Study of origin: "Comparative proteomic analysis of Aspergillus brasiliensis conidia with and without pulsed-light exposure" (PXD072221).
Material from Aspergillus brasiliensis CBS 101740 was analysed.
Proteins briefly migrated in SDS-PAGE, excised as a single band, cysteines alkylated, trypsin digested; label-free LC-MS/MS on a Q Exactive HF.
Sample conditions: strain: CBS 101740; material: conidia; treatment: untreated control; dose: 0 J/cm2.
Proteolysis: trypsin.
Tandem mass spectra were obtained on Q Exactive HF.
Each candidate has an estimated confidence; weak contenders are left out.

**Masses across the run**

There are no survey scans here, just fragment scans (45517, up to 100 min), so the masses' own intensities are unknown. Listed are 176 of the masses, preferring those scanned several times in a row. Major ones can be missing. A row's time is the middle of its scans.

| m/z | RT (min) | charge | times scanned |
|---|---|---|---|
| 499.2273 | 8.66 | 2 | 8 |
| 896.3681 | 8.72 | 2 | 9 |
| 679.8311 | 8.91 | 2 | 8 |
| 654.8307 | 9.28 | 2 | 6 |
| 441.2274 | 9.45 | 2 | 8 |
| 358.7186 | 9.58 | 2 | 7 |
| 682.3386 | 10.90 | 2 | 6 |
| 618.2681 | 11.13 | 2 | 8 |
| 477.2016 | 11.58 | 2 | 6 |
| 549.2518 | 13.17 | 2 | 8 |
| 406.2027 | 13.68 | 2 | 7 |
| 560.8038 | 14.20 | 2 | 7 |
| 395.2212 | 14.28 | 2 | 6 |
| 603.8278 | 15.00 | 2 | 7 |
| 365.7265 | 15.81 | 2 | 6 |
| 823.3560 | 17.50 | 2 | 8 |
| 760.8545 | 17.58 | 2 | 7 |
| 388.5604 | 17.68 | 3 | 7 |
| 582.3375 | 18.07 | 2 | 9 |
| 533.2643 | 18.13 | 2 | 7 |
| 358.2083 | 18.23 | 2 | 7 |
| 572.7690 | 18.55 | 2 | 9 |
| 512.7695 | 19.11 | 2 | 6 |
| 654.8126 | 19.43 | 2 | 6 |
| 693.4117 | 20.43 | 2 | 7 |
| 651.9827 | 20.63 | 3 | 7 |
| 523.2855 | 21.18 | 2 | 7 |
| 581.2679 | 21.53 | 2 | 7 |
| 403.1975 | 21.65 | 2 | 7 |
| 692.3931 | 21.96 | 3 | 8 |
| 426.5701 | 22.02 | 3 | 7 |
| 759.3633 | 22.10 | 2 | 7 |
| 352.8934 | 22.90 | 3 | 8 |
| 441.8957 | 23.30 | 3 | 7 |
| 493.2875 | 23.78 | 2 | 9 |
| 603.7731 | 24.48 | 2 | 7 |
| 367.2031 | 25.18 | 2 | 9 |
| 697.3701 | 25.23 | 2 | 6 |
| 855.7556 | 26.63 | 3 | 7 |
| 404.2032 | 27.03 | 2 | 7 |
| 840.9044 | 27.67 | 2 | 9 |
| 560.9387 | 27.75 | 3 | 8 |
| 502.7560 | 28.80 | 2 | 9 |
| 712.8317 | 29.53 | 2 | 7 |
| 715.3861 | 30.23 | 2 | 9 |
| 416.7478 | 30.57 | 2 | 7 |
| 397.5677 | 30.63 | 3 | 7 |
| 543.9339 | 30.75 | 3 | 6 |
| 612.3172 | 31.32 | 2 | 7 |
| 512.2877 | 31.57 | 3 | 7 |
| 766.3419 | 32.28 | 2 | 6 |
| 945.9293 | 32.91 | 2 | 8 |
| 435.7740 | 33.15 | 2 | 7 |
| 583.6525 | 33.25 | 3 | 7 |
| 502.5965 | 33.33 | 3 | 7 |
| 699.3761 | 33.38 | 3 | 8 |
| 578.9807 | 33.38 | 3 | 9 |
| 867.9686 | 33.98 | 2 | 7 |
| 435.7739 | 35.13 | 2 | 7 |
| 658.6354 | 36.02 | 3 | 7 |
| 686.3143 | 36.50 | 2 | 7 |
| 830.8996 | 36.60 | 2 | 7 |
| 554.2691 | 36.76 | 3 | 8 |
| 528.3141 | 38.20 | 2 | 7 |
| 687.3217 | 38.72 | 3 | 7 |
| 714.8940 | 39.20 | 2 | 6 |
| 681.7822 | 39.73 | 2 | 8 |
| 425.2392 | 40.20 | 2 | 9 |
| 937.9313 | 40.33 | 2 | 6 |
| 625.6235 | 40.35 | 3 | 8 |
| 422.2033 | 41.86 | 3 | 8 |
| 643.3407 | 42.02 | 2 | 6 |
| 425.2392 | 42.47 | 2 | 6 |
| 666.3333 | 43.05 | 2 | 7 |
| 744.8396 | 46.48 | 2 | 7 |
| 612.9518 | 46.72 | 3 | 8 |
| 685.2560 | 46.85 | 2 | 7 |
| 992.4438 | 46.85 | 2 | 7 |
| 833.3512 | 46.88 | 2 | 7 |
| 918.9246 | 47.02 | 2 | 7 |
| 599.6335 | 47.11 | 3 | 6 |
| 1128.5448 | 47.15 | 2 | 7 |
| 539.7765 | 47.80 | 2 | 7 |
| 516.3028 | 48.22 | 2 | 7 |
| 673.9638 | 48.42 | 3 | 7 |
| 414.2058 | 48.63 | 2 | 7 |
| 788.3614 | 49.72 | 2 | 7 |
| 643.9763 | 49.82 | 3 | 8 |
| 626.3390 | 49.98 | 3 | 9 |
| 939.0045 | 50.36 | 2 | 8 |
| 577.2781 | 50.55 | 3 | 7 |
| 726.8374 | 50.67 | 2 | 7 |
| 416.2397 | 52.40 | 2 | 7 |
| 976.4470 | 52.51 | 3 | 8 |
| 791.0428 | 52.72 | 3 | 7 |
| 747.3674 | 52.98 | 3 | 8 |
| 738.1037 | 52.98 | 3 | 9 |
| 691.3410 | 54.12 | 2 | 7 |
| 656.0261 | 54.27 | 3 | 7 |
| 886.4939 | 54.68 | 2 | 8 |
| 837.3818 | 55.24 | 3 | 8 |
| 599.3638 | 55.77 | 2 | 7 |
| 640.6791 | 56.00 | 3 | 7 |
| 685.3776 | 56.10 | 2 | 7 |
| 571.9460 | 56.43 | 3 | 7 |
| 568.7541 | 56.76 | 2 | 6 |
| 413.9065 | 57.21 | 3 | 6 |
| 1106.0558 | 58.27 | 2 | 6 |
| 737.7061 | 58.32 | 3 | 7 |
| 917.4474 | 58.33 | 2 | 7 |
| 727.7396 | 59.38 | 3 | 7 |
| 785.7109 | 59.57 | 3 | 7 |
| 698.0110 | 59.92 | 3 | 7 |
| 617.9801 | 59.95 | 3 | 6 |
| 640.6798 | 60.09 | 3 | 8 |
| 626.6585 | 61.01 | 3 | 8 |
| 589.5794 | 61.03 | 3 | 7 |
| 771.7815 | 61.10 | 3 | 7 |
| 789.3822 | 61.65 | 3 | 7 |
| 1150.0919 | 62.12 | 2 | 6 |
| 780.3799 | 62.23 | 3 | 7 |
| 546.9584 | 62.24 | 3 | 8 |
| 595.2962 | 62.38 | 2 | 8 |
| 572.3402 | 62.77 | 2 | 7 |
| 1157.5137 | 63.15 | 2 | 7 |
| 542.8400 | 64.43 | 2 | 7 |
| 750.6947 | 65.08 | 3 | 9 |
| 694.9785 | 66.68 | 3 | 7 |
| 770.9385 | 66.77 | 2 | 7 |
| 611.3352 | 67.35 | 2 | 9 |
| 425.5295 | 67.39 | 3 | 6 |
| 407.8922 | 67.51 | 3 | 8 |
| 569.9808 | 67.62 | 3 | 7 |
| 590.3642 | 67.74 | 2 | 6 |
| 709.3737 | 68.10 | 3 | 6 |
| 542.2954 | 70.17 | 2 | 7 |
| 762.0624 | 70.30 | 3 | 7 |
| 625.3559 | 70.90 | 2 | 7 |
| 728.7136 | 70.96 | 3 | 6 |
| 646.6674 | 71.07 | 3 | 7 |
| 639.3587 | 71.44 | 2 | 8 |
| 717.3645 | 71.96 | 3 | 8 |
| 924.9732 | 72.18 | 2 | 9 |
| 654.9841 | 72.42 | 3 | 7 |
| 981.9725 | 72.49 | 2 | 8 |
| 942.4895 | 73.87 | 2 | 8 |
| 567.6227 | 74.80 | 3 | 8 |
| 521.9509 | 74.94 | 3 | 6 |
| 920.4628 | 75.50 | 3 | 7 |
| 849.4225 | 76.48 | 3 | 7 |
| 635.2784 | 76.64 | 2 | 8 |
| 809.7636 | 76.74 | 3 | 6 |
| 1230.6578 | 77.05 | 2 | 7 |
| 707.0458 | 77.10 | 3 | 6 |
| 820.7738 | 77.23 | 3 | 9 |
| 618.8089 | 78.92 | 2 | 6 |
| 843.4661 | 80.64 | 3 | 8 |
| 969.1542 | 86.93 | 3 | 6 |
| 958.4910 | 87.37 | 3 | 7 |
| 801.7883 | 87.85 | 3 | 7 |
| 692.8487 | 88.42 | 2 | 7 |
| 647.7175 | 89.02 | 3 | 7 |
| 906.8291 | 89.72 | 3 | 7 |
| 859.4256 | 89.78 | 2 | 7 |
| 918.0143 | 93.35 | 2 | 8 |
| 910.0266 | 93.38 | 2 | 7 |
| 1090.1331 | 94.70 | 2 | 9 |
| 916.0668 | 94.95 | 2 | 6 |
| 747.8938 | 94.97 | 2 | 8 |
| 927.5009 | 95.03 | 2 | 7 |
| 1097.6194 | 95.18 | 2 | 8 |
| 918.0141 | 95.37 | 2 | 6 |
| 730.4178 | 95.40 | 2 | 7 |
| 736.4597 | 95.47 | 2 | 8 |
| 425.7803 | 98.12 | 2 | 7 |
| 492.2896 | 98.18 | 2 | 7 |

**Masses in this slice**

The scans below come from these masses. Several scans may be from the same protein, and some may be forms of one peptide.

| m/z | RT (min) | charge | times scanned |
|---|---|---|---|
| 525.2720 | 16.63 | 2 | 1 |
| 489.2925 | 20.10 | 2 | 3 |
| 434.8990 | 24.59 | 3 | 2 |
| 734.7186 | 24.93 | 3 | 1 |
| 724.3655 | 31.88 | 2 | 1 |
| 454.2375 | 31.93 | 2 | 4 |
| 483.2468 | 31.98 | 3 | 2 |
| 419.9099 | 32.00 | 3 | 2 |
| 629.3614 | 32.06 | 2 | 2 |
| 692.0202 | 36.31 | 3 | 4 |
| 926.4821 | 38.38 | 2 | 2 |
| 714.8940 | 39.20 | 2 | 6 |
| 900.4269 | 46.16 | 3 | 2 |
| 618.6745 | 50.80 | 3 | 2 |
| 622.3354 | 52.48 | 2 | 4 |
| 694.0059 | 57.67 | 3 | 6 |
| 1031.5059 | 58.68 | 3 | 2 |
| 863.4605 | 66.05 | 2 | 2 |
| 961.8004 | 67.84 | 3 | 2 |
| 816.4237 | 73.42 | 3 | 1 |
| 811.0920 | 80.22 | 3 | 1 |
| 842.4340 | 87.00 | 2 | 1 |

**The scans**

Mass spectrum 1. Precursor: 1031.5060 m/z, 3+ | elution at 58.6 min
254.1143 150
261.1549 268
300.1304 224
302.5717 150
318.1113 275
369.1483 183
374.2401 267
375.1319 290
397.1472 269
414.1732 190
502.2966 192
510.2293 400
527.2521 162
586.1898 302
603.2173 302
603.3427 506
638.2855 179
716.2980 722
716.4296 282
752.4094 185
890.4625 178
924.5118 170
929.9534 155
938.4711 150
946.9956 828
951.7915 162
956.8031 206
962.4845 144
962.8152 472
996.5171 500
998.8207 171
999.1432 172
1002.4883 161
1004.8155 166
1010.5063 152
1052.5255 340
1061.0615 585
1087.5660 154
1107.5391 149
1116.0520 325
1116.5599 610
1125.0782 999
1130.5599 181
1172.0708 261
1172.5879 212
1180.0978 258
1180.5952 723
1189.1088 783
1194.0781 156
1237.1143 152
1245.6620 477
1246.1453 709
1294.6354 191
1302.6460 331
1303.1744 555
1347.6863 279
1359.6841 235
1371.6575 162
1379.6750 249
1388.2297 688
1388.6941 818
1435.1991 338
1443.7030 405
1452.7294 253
Fragment matches:
254.1143	b2-64
261.1549	y2
300.1304	int(QGN)
318.1113	b2
374.2401	y3
375.1319	b3
414.1732	int(QGNN)
502.2966	y4
586.1898	b5-17
603.2173	b5
603.3427	y5
716.2980	b6
716.4296	y6
752.4094	y12^2
924.5118	y8
938.4711	y15-17^2
946.9956	y15^2
996.5171	y16^2
1052.5255	y17-17^2
1061.0615	y17^2
1116.0520	y18-18^2
1116.5599	y18-17^2
1125.0782	y18^2
1180.0978	y19-18^2
1180.5952	y19-17^2
1189.1088	y19^2
1237.1143	y20-17^2
1245.6620	y20^2
1302.6460	y21^2
1347.6863	y11
1359.6841	y22^2
1379.6750	y23-17^2
1443.7030	y24-17^2
What it could be:
1) [+42.0106]-M[+15.9949]QGNNLQQEVNFQRPYYAHLTQLNK (confidence 99%)

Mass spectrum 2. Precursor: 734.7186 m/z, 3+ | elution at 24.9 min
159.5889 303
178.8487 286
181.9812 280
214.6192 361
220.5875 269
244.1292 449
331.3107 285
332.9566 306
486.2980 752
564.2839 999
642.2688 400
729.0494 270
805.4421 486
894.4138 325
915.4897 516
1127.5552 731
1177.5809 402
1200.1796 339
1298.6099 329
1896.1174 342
Fragment matches:
244.1292	b2
486.2980	y4
564.2839	y10^2
642.2688	int(PDGEDK)
729.0494	precursor-17^3
805.4421	b7
915.4897	y8
1127.5552	y10
1298.6099	y12
What it could be:
1) KDYLLTAVGNPDGEDKPNKK (confidence 90%)

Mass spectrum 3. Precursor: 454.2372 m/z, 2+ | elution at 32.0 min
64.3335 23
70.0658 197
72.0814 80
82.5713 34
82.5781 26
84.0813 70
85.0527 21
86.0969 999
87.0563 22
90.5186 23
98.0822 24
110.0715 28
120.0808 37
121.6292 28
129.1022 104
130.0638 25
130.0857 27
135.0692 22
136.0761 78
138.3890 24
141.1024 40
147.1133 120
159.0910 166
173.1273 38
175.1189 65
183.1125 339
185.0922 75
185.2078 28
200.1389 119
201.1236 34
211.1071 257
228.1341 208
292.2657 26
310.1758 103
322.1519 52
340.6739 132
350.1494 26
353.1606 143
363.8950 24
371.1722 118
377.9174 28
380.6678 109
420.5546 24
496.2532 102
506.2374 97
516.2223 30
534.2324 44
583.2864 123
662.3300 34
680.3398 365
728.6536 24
Fragment matches:
70.0658	imm P
84.0813	imm K-17
86.0969	imm L/I
87.0563	imm N
129.1022	y1-18
130.0857	y1-17
136.0761	imm Y
147.1133	y1
159.0910	imm W
185.0922	int(PS)
200.1389	a2
211.1071	b2-17
228.1341	b2
310.1758	y2
322.1519	int(WY-28)
340.6739	y5^2
350.1494	int(WY)
353.1606	int(PSW-18)
371.1722	int(PSW)
496.2532	y3
534.2324	int(PSWY)
583.2864	y4
662.3300	y5-18
680.3398	y5
What it could be:
1) LNPSWYK (confidence 99%)

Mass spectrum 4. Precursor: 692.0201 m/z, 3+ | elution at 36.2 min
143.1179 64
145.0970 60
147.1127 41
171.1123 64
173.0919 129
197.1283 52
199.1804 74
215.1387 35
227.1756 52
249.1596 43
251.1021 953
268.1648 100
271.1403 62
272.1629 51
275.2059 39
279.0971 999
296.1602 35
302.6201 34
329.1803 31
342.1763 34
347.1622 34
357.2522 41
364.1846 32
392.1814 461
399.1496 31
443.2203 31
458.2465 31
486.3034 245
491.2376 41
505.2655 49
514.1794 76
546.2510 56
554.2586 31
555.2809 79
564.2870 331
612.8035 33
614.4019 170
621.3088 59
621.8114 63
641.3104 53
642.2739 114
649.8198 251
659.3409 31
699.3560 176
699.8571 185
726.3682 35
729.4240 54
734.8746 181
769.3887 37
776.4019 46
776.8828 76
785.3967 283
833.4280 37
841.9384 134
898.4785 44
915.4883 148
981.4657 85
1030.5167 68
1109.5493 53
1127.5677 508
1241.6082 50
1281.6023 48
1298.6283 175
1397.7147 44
Compared with scan 2, this peptide measures about 128.10 Da lighter. Shared peaks include scan 2's y4, y8, y10, y10^2 and y12.
Fragment matches:
143.1179	int(AV-28)
145.0970	int(TA-28)
147.1127	y1
171.1123	int(AV)
173.0919	int(TA)
197.1283	int(LT-18)
199.1804	int(LL-28)
215.1387	int(LT)
227.1756	int(LL)
251.1021	a2
271.1403	int(VGN)
275.2059	y2
279.0971	b2
329.1803	int(TAVG)
342.1763	int(AVGN)
364.1846	a3
392.1814	b3
399.1496	int(PDGE)
458.2465	y8^2
486.3034	y4
505.2655	b4
514.1794	int(PDGED)
555.2809	y10-18^2
564.2870	y10^2
614.4019	y5
621.3088	y11^2
621.8114	y11^2 M+1
641.3104	y12-17^2
642.2739	int(PDGEDK)
649.8198	y12^2
659.3409	b6-18
699.3560	y13^2
699.8571	y13^2 M+1
729.4240	y6
734.8746	y14^2
776.8828	y15-17^2
785.3967	y15^2
841.9384	y16^2
898.4785	y17^2
915.4883	y8
1030.5167	y9
1109.5493	y10-18
1127.5677	y10
1241.6082	y11
1281.6023	y12-17
1298.6283	y12
What it could be:
1) DYLLTAVGNPDGEDKPNKK (confidence 99%)

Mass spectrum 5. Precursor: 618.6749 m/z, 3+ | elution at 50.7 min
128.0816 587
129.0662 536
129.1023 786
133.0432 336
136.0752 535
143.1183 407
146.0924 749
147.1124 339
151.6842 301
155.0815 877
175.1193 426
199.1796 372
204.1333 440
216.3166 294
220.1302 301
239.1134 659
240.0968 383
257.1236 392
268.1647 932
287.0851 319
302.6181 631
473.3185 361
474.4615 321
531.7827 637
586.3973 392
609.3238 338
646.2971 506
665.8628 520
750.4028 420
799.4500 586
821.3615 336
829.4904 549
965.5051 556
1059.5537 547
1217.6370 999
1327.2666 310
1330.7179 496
Fragment matches:
129.1023	y1-18
147.1124	y1
239.1134	b2-18
240.0968	b2-17
257.1236	b2
268.1647	int(PGL)
473.3185	y4
586.3973	y5
609.3238	y11^2
665.8628	y12^2
799.4500	y15^2
829.4904	y7
1059.5537	y9
1217.6370	y11
1330.7179	y12
What it could be:
1) QQPGLLGTTENELGLRK (confidence 90%)

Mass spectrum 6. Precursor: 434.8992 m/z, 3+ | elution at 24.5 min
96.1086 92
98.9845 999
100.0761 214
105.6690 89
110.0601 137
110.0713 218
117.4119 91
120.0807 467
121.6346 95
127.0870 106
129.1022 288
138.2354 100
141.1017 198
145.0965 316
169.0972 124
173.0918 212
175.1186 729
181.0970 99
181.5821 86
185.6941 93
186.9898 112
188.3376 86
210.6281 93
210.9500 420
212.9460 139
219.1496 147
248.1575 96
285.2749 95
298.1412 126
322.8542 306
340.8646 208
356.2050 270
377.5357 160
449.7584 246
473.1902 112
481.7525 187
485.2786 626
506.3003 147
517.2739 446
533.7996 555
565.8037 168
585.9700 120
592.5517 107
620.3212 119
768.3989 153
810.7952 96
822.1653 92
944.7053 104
Fragment matches:
145.0965	a2
173.0918	b2
175.1186	y1
298.1412	int(PAE)
377.5357	y9^3
449.7584	y7-64^2
481.7525	y7^2
485.2786	y8-64^2
517.2739	y8^2
533.7996	y9-64^2
565.8037	y9^2
What it could be:
1) ATPAELEM[+15.9949]IRR (confidence 90%)

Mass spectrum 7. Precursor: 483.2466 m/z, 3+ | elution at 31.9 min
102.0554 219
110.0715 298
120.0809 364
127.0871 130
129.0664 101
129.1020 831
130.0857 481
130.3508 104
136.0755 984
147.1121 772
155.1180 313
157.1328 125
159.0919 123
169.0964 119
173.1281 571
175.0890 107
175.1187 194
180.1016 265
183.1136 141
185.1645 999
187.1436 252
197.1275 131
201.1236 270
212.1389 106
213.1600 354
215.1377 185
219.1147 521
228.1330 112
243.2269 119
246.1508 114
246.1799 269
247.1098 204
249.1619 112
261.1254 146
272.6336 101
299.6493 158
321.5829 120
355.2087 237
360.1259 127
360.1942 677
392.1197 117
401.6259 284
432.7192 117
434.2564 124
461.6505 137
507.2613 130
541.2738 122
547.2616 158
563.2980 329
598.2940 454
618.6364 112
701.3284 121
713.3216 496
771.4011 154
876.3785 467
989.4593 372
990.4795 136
Fragment matches:
102.0554	imm E
110.0715	imm H
129.1020	y1-18
130.0857	y1-17
136.0755	imm Y
147.1121	y1
185.1645	a2
201.1236	y2-17
213.1600	b2
219.1147	int(M[+15.9949]V-28)
247.1098	int(M[+15.9949]V)
261.1254	int(LM[+15.9949])
299.6493	y6^2
355.2087	y3
360.1942	b3
541.2738	y5
598.2940	y6
713.3216	y7
876.3785	y8
989.4593	y9
What it could be:
1) VLM[+15.9949]VLYDGGEHAK (confidence 99%)

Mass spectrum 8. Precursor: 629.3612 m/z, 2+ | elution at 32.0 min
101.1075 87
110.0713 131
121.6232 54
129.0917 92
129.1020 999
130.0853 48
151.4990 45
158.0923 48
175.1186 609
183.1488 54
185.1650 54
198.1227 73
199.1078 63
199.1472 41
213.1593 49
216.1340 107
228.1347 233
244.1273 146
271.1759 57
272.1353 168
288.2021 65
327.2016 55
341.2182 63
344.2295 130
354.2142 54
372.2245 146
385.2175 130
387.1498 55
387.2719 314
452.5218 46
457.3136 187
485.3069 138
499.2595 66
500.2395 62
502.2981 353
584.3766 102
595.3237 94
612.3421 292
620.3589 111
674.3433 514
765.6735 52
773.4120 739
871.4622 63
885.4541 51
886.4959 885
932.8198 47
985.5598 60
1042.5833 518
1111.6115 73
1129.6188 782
Fragment matches:
101.1075	a1
158.0923	y1-17
175.1186	y1
185.1650	int(VI-28)
198.1227	b2-18
199.1078	b2-17
213.1593	int(VI)
216.1340	b2
244.1273	int(SGV)
271.1759	y2-17
288.2021	y2
344.2295	a4
354.2142	b4-18
372.2245	b4
387.1498	int(VGDD)
387.2719	y3
457.3136	a5
485.3069	b5
502.2981	y4
584.3766	b6
620.3589	precursor-18^2
674.3433	y6
773.4120	y7
871.4622	b9
886.4959	y8
985.5598	y9
1042.5833	y10
1111.6115	y11-18
1129.6188	y11
What it could be:
1) KSGVIVGDDVLR (confidence 99%)

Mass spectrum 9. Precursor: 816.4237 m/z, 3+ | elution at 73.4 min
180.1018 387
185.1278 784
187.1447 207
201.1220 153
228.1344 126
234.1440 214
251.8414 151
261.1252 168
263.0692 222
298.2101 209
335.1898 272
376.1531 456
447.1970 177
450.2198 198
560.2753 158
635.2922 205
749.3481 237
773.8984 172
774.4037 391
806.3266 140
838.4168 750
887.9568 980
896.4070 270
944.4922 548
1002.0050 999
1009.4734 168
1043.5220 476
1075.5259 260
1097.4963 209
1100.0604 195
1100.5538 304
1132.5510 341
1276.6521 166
Fragment matches:
185.1278	b2
234.1440	y2
261.1252	int(LM[+15.9949])
263.0692	int(M[+15.9949]D)
298.2101	b3
335.1898	y3
376.1531	int(LM[+15.9949]D)
447.1970	int(FNGQ)
450.2198	y4
560.2753	b5
635.2922	y6
749.3481	y7
773.8984	y14^2
838.4168	y15^2
887.9568	y16^2
896.4070	y8
944.4922	y17^2
1002.0050	y18^2
1043.5220	y19-64^2
1075.5259	y19^2
1276.6521	y12
What it could be:
1) LALM[+15.9949]DLVENRPGLIFNGQDTSK (confidence 99%)

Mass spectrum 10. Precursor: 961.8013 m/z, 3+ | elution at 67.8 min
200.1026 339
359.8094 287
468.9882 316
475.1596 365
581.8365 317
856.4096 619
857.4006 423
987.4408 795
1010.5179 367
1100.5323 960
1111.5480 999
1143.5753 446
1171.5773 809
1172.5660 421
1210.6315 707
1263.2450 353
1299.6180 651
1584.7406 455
Fragment matches:
200.1026	int(AQ)
475.1596	int(AQC[+57.0215]D)
856.4096	b7
987.4408	b8
1010.5179	y8
1100.5323	b9
1111.5480	y9
1143.5753	a10
1171.5773	b10
1210.6315	y10
1299.6180	b11
1584.7406	y13
What it could be:
1) RVDNLEEMLAQC[+57.0215]DVVTINC[+57.0215]PLHEK (confidence 90%)

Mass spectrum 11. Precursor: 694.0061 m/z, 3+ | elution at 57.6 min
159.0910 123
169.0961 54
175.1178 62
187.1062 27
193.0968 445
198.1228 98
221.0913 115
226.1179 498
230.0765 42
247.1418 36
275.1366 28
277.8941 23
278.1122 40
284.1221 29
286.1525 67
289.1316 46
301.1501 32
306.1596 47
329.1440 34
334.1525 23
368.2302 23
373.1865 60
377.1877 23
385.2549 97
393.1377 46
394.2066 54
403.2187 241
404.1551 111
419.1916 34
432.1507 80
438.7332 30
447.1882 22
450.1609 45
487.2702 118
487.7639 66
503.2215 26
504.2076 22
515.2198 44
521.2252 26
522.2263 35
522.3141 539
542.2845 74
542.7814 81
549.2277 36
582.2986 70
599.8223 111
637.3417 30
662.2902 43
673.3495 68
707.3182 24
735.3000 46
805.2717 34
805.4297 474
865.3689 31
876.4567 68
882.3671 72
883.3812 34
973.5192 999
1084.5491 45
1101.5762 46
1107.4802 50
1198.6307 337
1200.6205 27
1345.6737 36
Fragment matches:
159.0910	imm W
169.0961	int(PA)
175.1178	y1
193.0968	a2
198.1228	int(PQ-28)
221.0913	b2
226.1179	int(PQ)
230.0765	int(GGD)
278.1122	b3
284.1221	int(PAD)
286.1525	int(VW)
306.1596	int(WF-28)
329.1440	int(GGDV)
334.1525	int(WF)
368.2302	y3-17
373.1865	int(FPQ)
385.2549	y3
393.1377	int(YGGD)
394.2066	y7-18^2
403.2187	y7^2
432.1507	b5-18
438.7332	y8^2
450.1609	b5
487.2702	y9^2
522.3141	y4
542.2845	y10-18^2
542.7814	y10-17^2
549.2277	b6
599.8223	y11^2
637.3417	y5
673.3495	y12^2
735.3000	b7
805.4297	y7
876.4567	y8
882.3671	b8
973.5192	y9
1084.5491	y10-17
1101.5762	y10
1107.4802	b10
1198.6307	y11
What it could be:
1) GYGGDVWFPQPAPADHPLR (confidence 99%)

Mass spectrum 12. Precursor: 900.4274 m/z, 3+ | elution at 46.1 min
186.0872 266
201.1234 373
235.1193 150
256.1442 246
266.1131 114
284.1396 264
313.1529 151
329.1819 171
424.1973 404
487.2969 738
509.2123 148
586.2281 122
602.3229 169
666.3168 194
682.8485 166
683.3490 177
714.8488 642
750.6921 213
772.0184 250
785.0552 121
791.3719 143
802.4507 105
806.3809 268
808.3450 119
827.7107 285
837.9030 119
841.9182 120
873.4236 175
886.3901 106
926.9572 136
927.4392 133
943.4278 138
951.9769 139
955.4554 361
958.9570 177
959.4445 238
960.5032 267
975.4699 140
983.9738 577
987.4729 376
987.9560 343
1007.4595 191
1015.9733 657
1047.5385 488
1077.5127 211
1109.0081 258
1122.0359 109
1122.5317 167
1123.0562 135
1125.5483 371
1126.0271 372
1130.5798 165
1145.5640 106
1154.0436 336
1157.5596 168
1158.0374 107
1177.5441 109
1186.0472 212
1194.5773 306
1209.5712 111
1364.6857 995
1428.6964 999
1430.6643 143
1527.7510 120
Fragment matches:
186.0872	int(QG)
201.1234	b2
235.1193	int(PH)
256.1442	int(PW-28)
284.1396	int(PW)
329.1819	b3
487.2969	y4
602.3229	y5
666.3168	y12^2
682.8485	y13-64^2
683.3490	y13-64^2 M+1
714.8488	y13^2
802.4507	y7
837.9030	y15^2
873.4236	y16^2
926.9572	y18-64^2
958.9570	y18^2
960.5032	y9
983.9738	y20-64^2
987.4729	y19^2
1007.4595	b11-18
1015.9733	y20^2
1047.5385	y10
1109.0081	y21^2
1130.5798	y11-64
1154.0436	y23-64^2
1157.5596	y22^2
1177.5441	y11-17
1186.0472	y23^2
1194.5773	y11
1364.6857	y13-64
1428.6964	y13
1527.7510	y14
What it could be:
1) TVQGPWGGGNAM[+15.9949]VPHM[+15.9949]SGTSIDAQIR (confidence 99%)

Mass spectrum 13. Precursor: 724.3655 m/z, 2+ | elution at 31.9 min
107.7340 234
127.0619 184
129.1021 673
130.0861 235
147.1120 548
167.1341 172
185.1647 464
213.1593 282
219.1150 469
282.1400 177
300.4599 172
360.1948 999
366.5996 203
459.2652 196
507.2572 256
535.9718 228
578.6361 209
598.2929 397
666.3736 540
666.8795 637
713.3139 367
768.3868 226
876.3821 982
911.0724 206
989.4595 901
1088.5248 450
Same neutral mass as scan 7, at another charge and at about the same time. The peaks in common include scan 7's b2, b3, y1, y6, y7, y8 and y9.
Fragment matches:
129.1021	y1-18
130.0861	y1-17
147.1120	y1
185.1647	a2
213.1593	b2
360.1948	b3
459.2652	b4
598.2929	y6
713.3139	y7
876.3821	y8
989.4595	y9
1088.5248	y10
What it could be:
1) VLM[+15.9949]VLYDGGEHAK (confidence 99%)

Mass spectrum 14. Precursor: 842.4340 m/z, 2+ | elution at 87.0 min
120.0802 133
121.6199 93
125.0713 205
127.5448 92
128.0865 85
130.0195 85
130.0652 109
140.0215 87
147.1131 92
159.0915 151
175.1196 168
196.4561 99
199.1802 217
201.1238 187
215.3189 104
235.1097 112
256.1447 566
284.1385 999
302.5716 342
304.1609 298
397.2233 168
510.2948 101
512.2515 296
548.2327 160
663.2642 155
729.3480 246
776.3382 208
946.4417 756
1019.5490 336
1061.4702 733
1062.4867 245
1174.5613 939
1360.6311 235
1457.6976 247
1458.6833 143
Fragment matches:
159.0915	imm W
175.1196	y1
199.1802	a2
256.1447	int(PW-28)
284.1385	int(PW)
304.1609	y2
397.2233	int(LPW)
512.2515	int(PWLD)
548.2327	y4
663.2642	y5
729.3480	y12^2
776.3382	y6
946.4417	y8
1061.4702	y9
1174.5613	y10
1360.6311	y11
1457.6976	y12
What it could be:
1) LLPWLDGLLDEDER (confidence 99%)

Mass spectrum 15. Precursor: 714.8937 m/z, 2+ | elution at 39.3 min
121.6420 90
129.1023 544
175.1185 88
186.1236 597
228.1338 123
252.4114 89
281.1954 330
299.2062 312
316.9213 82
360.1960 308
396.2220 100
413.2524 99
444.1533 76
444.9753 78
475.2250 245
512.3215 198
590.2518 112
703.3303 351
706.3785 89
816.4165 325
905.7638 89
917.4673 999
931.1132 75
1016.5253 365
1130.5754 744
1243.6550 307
Fragment matches:
175.1185	y1
186.1236	b2
228.1338	int(IN)
281.1954	b3-18
299.2062	b3
360.1960	y4
396.2220	b4-17
413.2524	b4
475.2250	y5
512.3215	b5
590.2518	y6
703.3303	y7
706.3785	precursor-17^2
816.4165	y8
917.4673	y9
1016.5253	y10
1130.5754	y11
1243.6550	y12
What it could be:
1) GKINVTILDDAGGR (confidence 99%)

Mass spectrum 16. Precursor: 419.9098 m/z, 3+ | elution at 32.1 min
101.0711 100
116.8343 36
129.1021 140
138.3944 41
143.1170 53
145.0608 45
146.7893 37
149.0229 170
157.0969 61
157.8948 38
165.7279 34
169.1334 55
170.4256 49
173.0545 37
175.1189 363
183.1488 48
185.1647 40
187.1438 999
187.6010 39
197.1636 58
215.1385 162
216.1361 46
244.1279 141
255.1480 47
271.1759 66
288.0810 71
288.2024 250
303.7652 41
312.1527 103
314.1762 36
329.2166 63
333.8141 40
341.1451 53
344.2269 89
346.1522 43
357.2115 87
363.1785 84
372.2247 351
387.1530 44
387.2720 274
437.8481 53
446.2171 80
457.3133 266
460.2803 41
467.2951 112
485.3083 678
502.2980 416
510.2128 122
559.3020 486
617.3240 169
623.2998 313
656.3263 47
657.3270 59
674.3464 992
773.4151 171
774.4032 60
The same neutral mass as scan 8, at another charge and at about the same time. Recurring here: scan 8's b4, b5, y1, y2, y3, y4, y6 and y7.
Fragment matches:
129.1021	int(GV-28)
145.0608	int(SG)
157.0969	int(GV)
173.0545	int(GD)
175.1189	y1
216.1361	b2
244.1279	int(SGV)
255.1480	b3-18
271.1759	y2-17
288.0810	int(GDD)
288.2024	y2
344.2269	a4
357.2115	int(SGVI)
372.2247	b4
387.1530	int(VGDD)
387.2720	y3
457.3133	a5
467.2951	b5-18
485.3083	b5
502.2980	y4
617.3240	y5
674.3464	y6
773.4151	y7
What it could be:
1) KSGVIVGDDVLR (confidence 99%)

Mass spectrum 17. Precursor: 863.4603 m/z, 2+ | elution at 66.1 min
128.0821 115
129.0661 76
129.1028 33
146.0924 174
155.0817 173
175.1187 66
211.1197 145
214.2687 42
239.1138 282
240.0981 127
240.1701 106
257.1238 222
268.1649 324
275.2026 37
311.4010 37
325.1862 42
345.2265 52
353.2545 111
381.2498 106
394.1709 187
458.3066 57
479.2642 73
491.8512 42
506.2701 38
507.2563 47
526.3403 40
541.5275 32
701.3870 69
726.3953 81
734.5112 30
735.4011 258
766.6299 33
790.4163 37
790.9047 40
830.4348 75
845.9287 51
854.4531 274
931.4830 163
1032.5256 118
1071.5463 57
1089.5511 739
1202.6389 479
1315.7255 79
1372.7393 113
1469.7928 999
Compared with scan 5, the neutral mass is about 128.10 Da lighter. Shared peaks include scan 5's b2. Shifted by that mass: scan 5's y4 to 345.2265 (y3 here), y5 to 458.3066 (y4 here), y7 to 701.3870 (y6 here), y11 to 1089.5511 (y10 here), y12 to 1202.6389 (y11 here).
Fragment matches:
155.0817	int(PG)
175.1187	y1
239.1138	b2-18
240.0981	b2-17
257.1238	b2
268.1649	int(PGL)
345.2265	y3
381.2498	int(PGLL)
394.1709	b4-17
458.3066	y4
506.2701	b5-18
507.2563	b5-17
701.3870	y6
726.3953	y14-18^2
735.4011	y14^2
790.4163	y15-18^2
830.4348	y7
854.4531	precursor-18^2
931.4830	y8
1032.5256	y9
1071.5463	y10-18
1089.5511	y10
1202.6389	y11
1315.7255	y12
1372.7393	y13
1469.7928	y14
What it could be:
1) QQPGLLGTTENELGLR (confidence 99%)

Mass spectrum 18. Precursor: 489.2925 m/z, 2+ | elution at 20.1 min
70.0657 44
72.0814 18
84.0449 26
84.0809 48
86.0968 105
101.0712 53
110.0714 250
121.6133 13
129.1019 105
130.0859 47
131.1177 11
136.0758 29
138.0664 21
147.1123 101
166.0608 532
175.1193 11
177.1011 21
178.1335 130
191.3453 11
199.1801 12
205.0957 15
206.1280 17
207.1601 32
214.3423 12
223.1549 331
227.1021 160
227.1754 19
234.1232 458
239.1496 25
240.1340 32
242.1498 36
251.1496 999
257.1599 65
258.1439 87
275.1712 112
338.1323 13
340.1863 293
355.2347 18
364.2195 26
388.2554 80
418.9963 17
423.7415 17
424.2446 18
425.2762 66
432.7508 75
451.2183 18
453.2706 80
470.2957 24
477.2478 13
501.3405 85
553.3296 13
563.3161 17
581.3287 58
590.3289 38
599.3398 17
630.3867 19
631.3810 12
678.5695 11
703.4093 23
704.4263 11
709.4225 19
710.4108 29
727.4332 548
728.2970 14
Fragment matches:
70.0657	imm P
84.0449	imm E-18
84.0809	imm K-17
86.0968	imm L/I
101.0712	imm Q
110.0714	imm H
129.1019	y1-18
130.0859	y1-17
147.1123	y1
199.1801	int(LL-28)
223.1549	a2
227.1021	int(PE)
227.1754	int(LL)
242.1498	int(LQ)
251.1496	b2
257.1599	y2-18
258.1439	y2-17
275.1712	y2
340.1863	int(PEL)
355.2347	int(LLQ)
364.2195	y6^2
388.2554	y3
423.7415	y7-18^2
424.2446	y7-18^2 M+1
432.7508	y7^2
453.2706	int(PELL)
477.2478	b4
501.3405	y4
581.3287	int(PELLQ)
590.3289	b5
630.3867	y5
703.4093	b6
709.4225	y6-18
710.4108	y6-17
727.4332	y6
What it could be:
1) LHPELLQK (confidence 99%)

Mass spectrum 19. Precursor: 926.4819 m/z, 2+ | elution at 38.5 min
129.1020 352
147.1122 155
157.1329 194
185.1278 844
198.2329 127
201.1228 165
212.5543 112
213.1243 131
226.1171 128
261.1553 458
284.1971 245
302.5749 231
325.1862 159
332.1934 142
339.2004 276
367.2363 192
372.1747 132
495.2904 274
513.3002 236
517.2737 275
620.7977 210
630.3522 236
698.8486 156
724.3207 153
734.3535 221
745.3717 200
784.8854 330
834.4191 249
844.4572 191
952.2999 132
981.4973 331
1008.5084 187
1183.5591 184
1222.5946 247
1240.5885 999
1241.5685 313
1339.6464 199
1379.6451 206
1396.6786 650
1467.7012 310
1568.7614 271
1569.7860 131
Fragment matches:
129.1020	y1-18
147.1122	y1
157.1329	a2
185.1278	b2
201.1228	int(VT)
261.1553	y2
284.1971	b3
332.1934	y3
367.2363	b4-18
495.2904	b6-18
513.3002	b6
517.2737	y5
620.7977	y12^2
630.3522	y6
698.8486	y14^2
734.3535	y15^2
745.3717	y7
784.8854	y16^2
834.4191	y17^2
844.4572	y8
981.4973	y9
1008.5084	b11
1183.5591	y11
1222.5946	b13
1240.5885	y12
1339.6464	y13
1379.6451	y14-17
1396.6786	y14
1467.7012	y15
1568.7614	y16
What it could be:
1) IAVTAGVGSDHVDLNAANK (confidence 99%)

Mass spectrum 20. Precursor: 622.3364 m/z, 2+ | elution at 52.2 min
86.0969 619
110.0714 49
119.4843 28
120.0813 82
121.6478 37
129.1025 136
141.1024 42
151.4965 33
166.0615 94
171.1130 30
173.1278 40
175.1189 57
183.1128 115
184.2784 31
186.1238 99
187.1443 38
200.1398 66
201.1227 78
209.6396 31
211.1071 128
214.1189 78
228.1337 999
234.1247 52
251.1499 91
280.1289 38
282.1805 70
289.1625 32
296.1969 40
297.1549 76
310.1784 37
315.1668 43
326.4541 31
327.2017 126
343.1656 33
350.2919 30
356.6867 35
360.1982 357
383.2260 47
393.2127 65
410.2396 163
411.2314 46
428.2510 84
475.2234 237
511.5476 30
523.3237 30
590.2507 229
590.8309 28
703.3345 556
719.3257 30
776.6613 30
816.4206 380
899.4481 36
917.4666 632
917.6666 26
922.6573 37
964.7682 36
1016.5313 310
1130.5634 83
Against scan 15, the neutral mass is about 185.11 Da lighter. The peaks in common include scan 15's y4, y5, y6, y7, y8, y9, y10 and y11. Moved by the same mass: scan 15's b4 to 228.1337 (b2 here), b5 to 327.2017 (b3 here).
Fragment matches:
86.0969	imm L/I
173.1278	int(VT-28)
175.1189	y1
183.1128	int(VT-18)
186.1238	int(NV-28)
200.1398	a2
201.1227	int(VT)
211.1071	b2-17
214.1189	int(NV)
228.1337	b2
289.1625	y3
297.1549	int(NVT-18)
310.1784	b3-17
315.1668	int(NVT)
327.2017	b3
360.1982	y4
410.2396	b4-18
428.2510	b4
475.2234	y5
523.3237	b5-18
590.2507	y6
703.3345	y7
816.4206	y8
899.4481	y9-18
917.4666	y9
1016.5313	y10
1130.5634	y11
What it could be:
1) INVTILDDAGGR (confidence 99%)

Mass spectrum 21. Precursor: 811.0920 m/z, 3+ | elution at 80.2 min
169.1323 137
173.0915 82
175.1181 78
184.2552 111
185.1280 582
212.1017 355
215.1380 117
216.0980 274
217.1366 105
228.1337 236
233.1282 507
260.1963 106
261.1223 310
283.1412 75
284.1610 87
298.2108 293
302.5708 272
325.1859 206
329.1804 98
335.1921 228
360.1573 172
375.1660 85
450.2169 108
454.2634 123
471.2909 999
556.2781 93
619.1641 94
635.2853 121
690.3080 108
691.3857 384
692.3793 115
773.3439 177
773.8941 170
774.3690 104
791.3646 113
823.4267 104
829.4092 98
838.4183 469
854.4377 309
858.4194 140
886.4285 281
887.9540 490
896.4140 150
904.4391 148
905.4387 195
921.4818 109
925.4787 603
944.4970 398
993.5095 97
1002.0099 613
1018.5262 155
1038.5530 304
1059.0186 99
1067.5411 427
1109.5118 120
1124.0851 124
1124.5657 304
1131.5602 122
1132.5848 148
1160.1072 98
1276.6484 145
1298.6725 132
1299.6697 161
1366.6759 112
Compared with scan 9, the neutral mass is about 16.00 Da lighter. Recurring here: scan 9's y4, y8, y12, y14^2, y15^2, y16^2, y17^2 and y18^2. Moved by the same mass, divided by the ion's charge: that scan's y19^2 to 1067.5411.
Fragment matches:
185.1280	b2
298.2108	b3
335.1921	y3
360.1573	int(LMD)
450.2169	y4
773.8941	y14^2
829.4092	y15-18^2
838.4183	y15^2
887.9540	y16^2
896.4140	y8
944.4970	y17^2
993.5095	y18-17^2
1002.0099	y18^2
1059.0186	y19-17^2
1067.5411	y19^2
1124.0851	y20^2
1276.6484	y12
What it could be:
1) LALMDLVENRPGLIFNGQDTSK (confidence 99%)

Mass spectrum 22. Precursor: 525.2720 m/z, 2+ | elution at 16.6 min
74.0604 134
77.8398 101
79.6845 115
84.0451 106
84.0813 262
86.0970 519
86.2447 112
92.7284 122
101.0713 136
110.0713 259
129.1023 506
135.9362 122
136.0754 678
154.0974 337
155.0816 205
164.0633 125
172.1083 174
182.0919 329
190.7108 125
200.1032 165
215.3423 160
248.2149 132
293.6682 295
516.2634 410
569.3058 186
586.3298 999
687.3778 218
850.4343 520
Fragment matches:
74.0604	imm T
84.0451	imm Q-17
86.0970	imm L/I
101.0713	a1
136.0754	imm Y
172.1083	a2
182.0919	b2-18
200.1032	b2
293.6682	y5^2
516.2634	precursor-18^2
569.3058	y5-17
586.3298	y5
687.3778	y6
850.4343	y7
What it could be:
1) QAYTPINRS (confidence 90%)

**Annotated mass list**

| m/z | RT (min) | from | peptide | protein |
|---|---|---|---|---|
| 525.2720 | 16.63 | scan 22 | QAYTPINRS | Adenosine kinase (A0A1L9UAH6) |
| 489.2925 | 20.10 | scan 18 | LHPELLQK | Fructose-bisphosphate aldolase (A0A1L9UX01) |
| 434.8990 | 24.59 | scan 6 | ATPAELEM[+15.9949]IRR | Phosphotransferase (A0A1L9UUM8) |
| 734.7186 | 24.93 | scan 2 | KDYLLTAVGNPDGEDKPNKK | Fructose-bisphosphate aldolase (A0A1L9UX01) |
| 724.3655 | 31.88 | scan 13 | VLM[+15.9949]VLYDGGEHAK | Formate dehydrogenase (A0A1L9UBY3) |
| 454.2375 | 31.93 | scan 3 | LNPSWYK | Uncharacterized protein (A0A1L9UH85) |
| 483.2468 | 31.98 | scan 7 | VLM[+15.9949]VLYDGGEHAK | Formate dehydrogenase (A0A1L9UBY3) |
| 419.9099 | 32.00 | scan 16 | KSGVIVGDDVLR | Fructose-bisphosphate aldolase (A0A1L9UX01) |
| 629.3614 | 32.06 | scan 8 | KSGVIVGDDVLR | Fructose-bisphosphate aldolase (A0A1L9UX01) |
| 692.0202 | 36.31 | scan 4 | DYLLTAVGNPDGEDKPNKK | Fructose-bisphosphate aldolase (A0A1L9UX01) |
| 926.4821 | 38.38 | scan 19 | IAVTAGVGSDHVDLNAANK | Formate dehydrogenase (A0A1L9UBY3) |
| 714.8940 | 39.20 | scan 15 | GKINVTILDDAGGR | Uncharacterized protein (A0A1L9UH85) |
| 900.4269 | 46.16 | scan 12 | TVQGPWGGGNAM[+15.9949]VPHM[+15.9949]SGTSIDAQIR | Formate dehydrogenase (A0A1L9UBY3) |
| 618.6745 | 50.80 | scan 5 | QQPGLLGTTENELGLRK | Formate dehydrogenase (A0A1L9UBY3) |
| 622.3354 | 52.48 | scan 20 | INVTILDDAGGR | Uncharacterized protein (A0A1L9UH85) |
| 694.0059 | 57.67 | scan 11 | GYGGDVWFPQPAPADHPLR | Formate dehydrogenase (A0A1L9UBY3) |
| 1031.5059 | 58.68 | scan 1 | [+42.0106]-M[+15.9949]QGNNLQQEVNFQRPYYAHLTQLNK | Uncharacterized protein (A0A1L9UH85) |
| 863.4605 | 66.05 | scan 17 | QQPGLLGTTENELGLR | Formate dehydrogenase (A0A1L9UBY3) |
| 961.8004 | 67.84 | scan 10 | RVDNLEEMLAQC[+57.0215]DVVTINC[+57.0215]PLHEK | Formate dehydrogenase (A0A1L9UBY3) |
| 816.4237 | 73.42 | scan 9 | LALM[+15.9949]DLVENRPGLIFNGQDTSK | Phosphotransferase (A0A1L9UUM8) |
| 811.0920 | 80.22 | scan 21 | LALMDLVENRPGLIFNGQDTSK | Phosphotransferase (A0A1L9UUM8) |
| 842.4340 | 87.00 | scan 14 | LLPWLDGLLDEDER | Fructose-bisphosphate aldolase (A0A1L9UX01) |

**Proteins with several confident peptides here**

- Scans 1, 3, 15 and 20: 4 peptides of Uncharacterized protein (ASPBRDRAFT_179032, A0A1L9UH85). These scans cover residues 1-25, 94-100 and 110-123 of its 141 residues.
- Scans 2, 4, 8, 14, 16 and 18: 5 peptides of Fructose-bisphosphate aldolase (ASPBRDRAFT_115671, A0A1L9UX01). These scans cover residues 10-21, 116-129, 237-244 and 309-328 of its 360 residues.
- Scans 5, 7, 10, 11, 12, 13, 17 and 19: 7 peptides of Formate dehydrogenase (ASPBRDRAFT_132104, A0A1L9UBY3). These scans cover residues 58-87, 142-160, 266-289 and 333-377 of its 419 residues.
- Scans 6, 9 and 21: 2 peptides of Phosphotransferase (ASPBRDRAFT_37727, A0A1L9UUM8). These scans cover residues 313-334 and 372-382 of its 490 residues.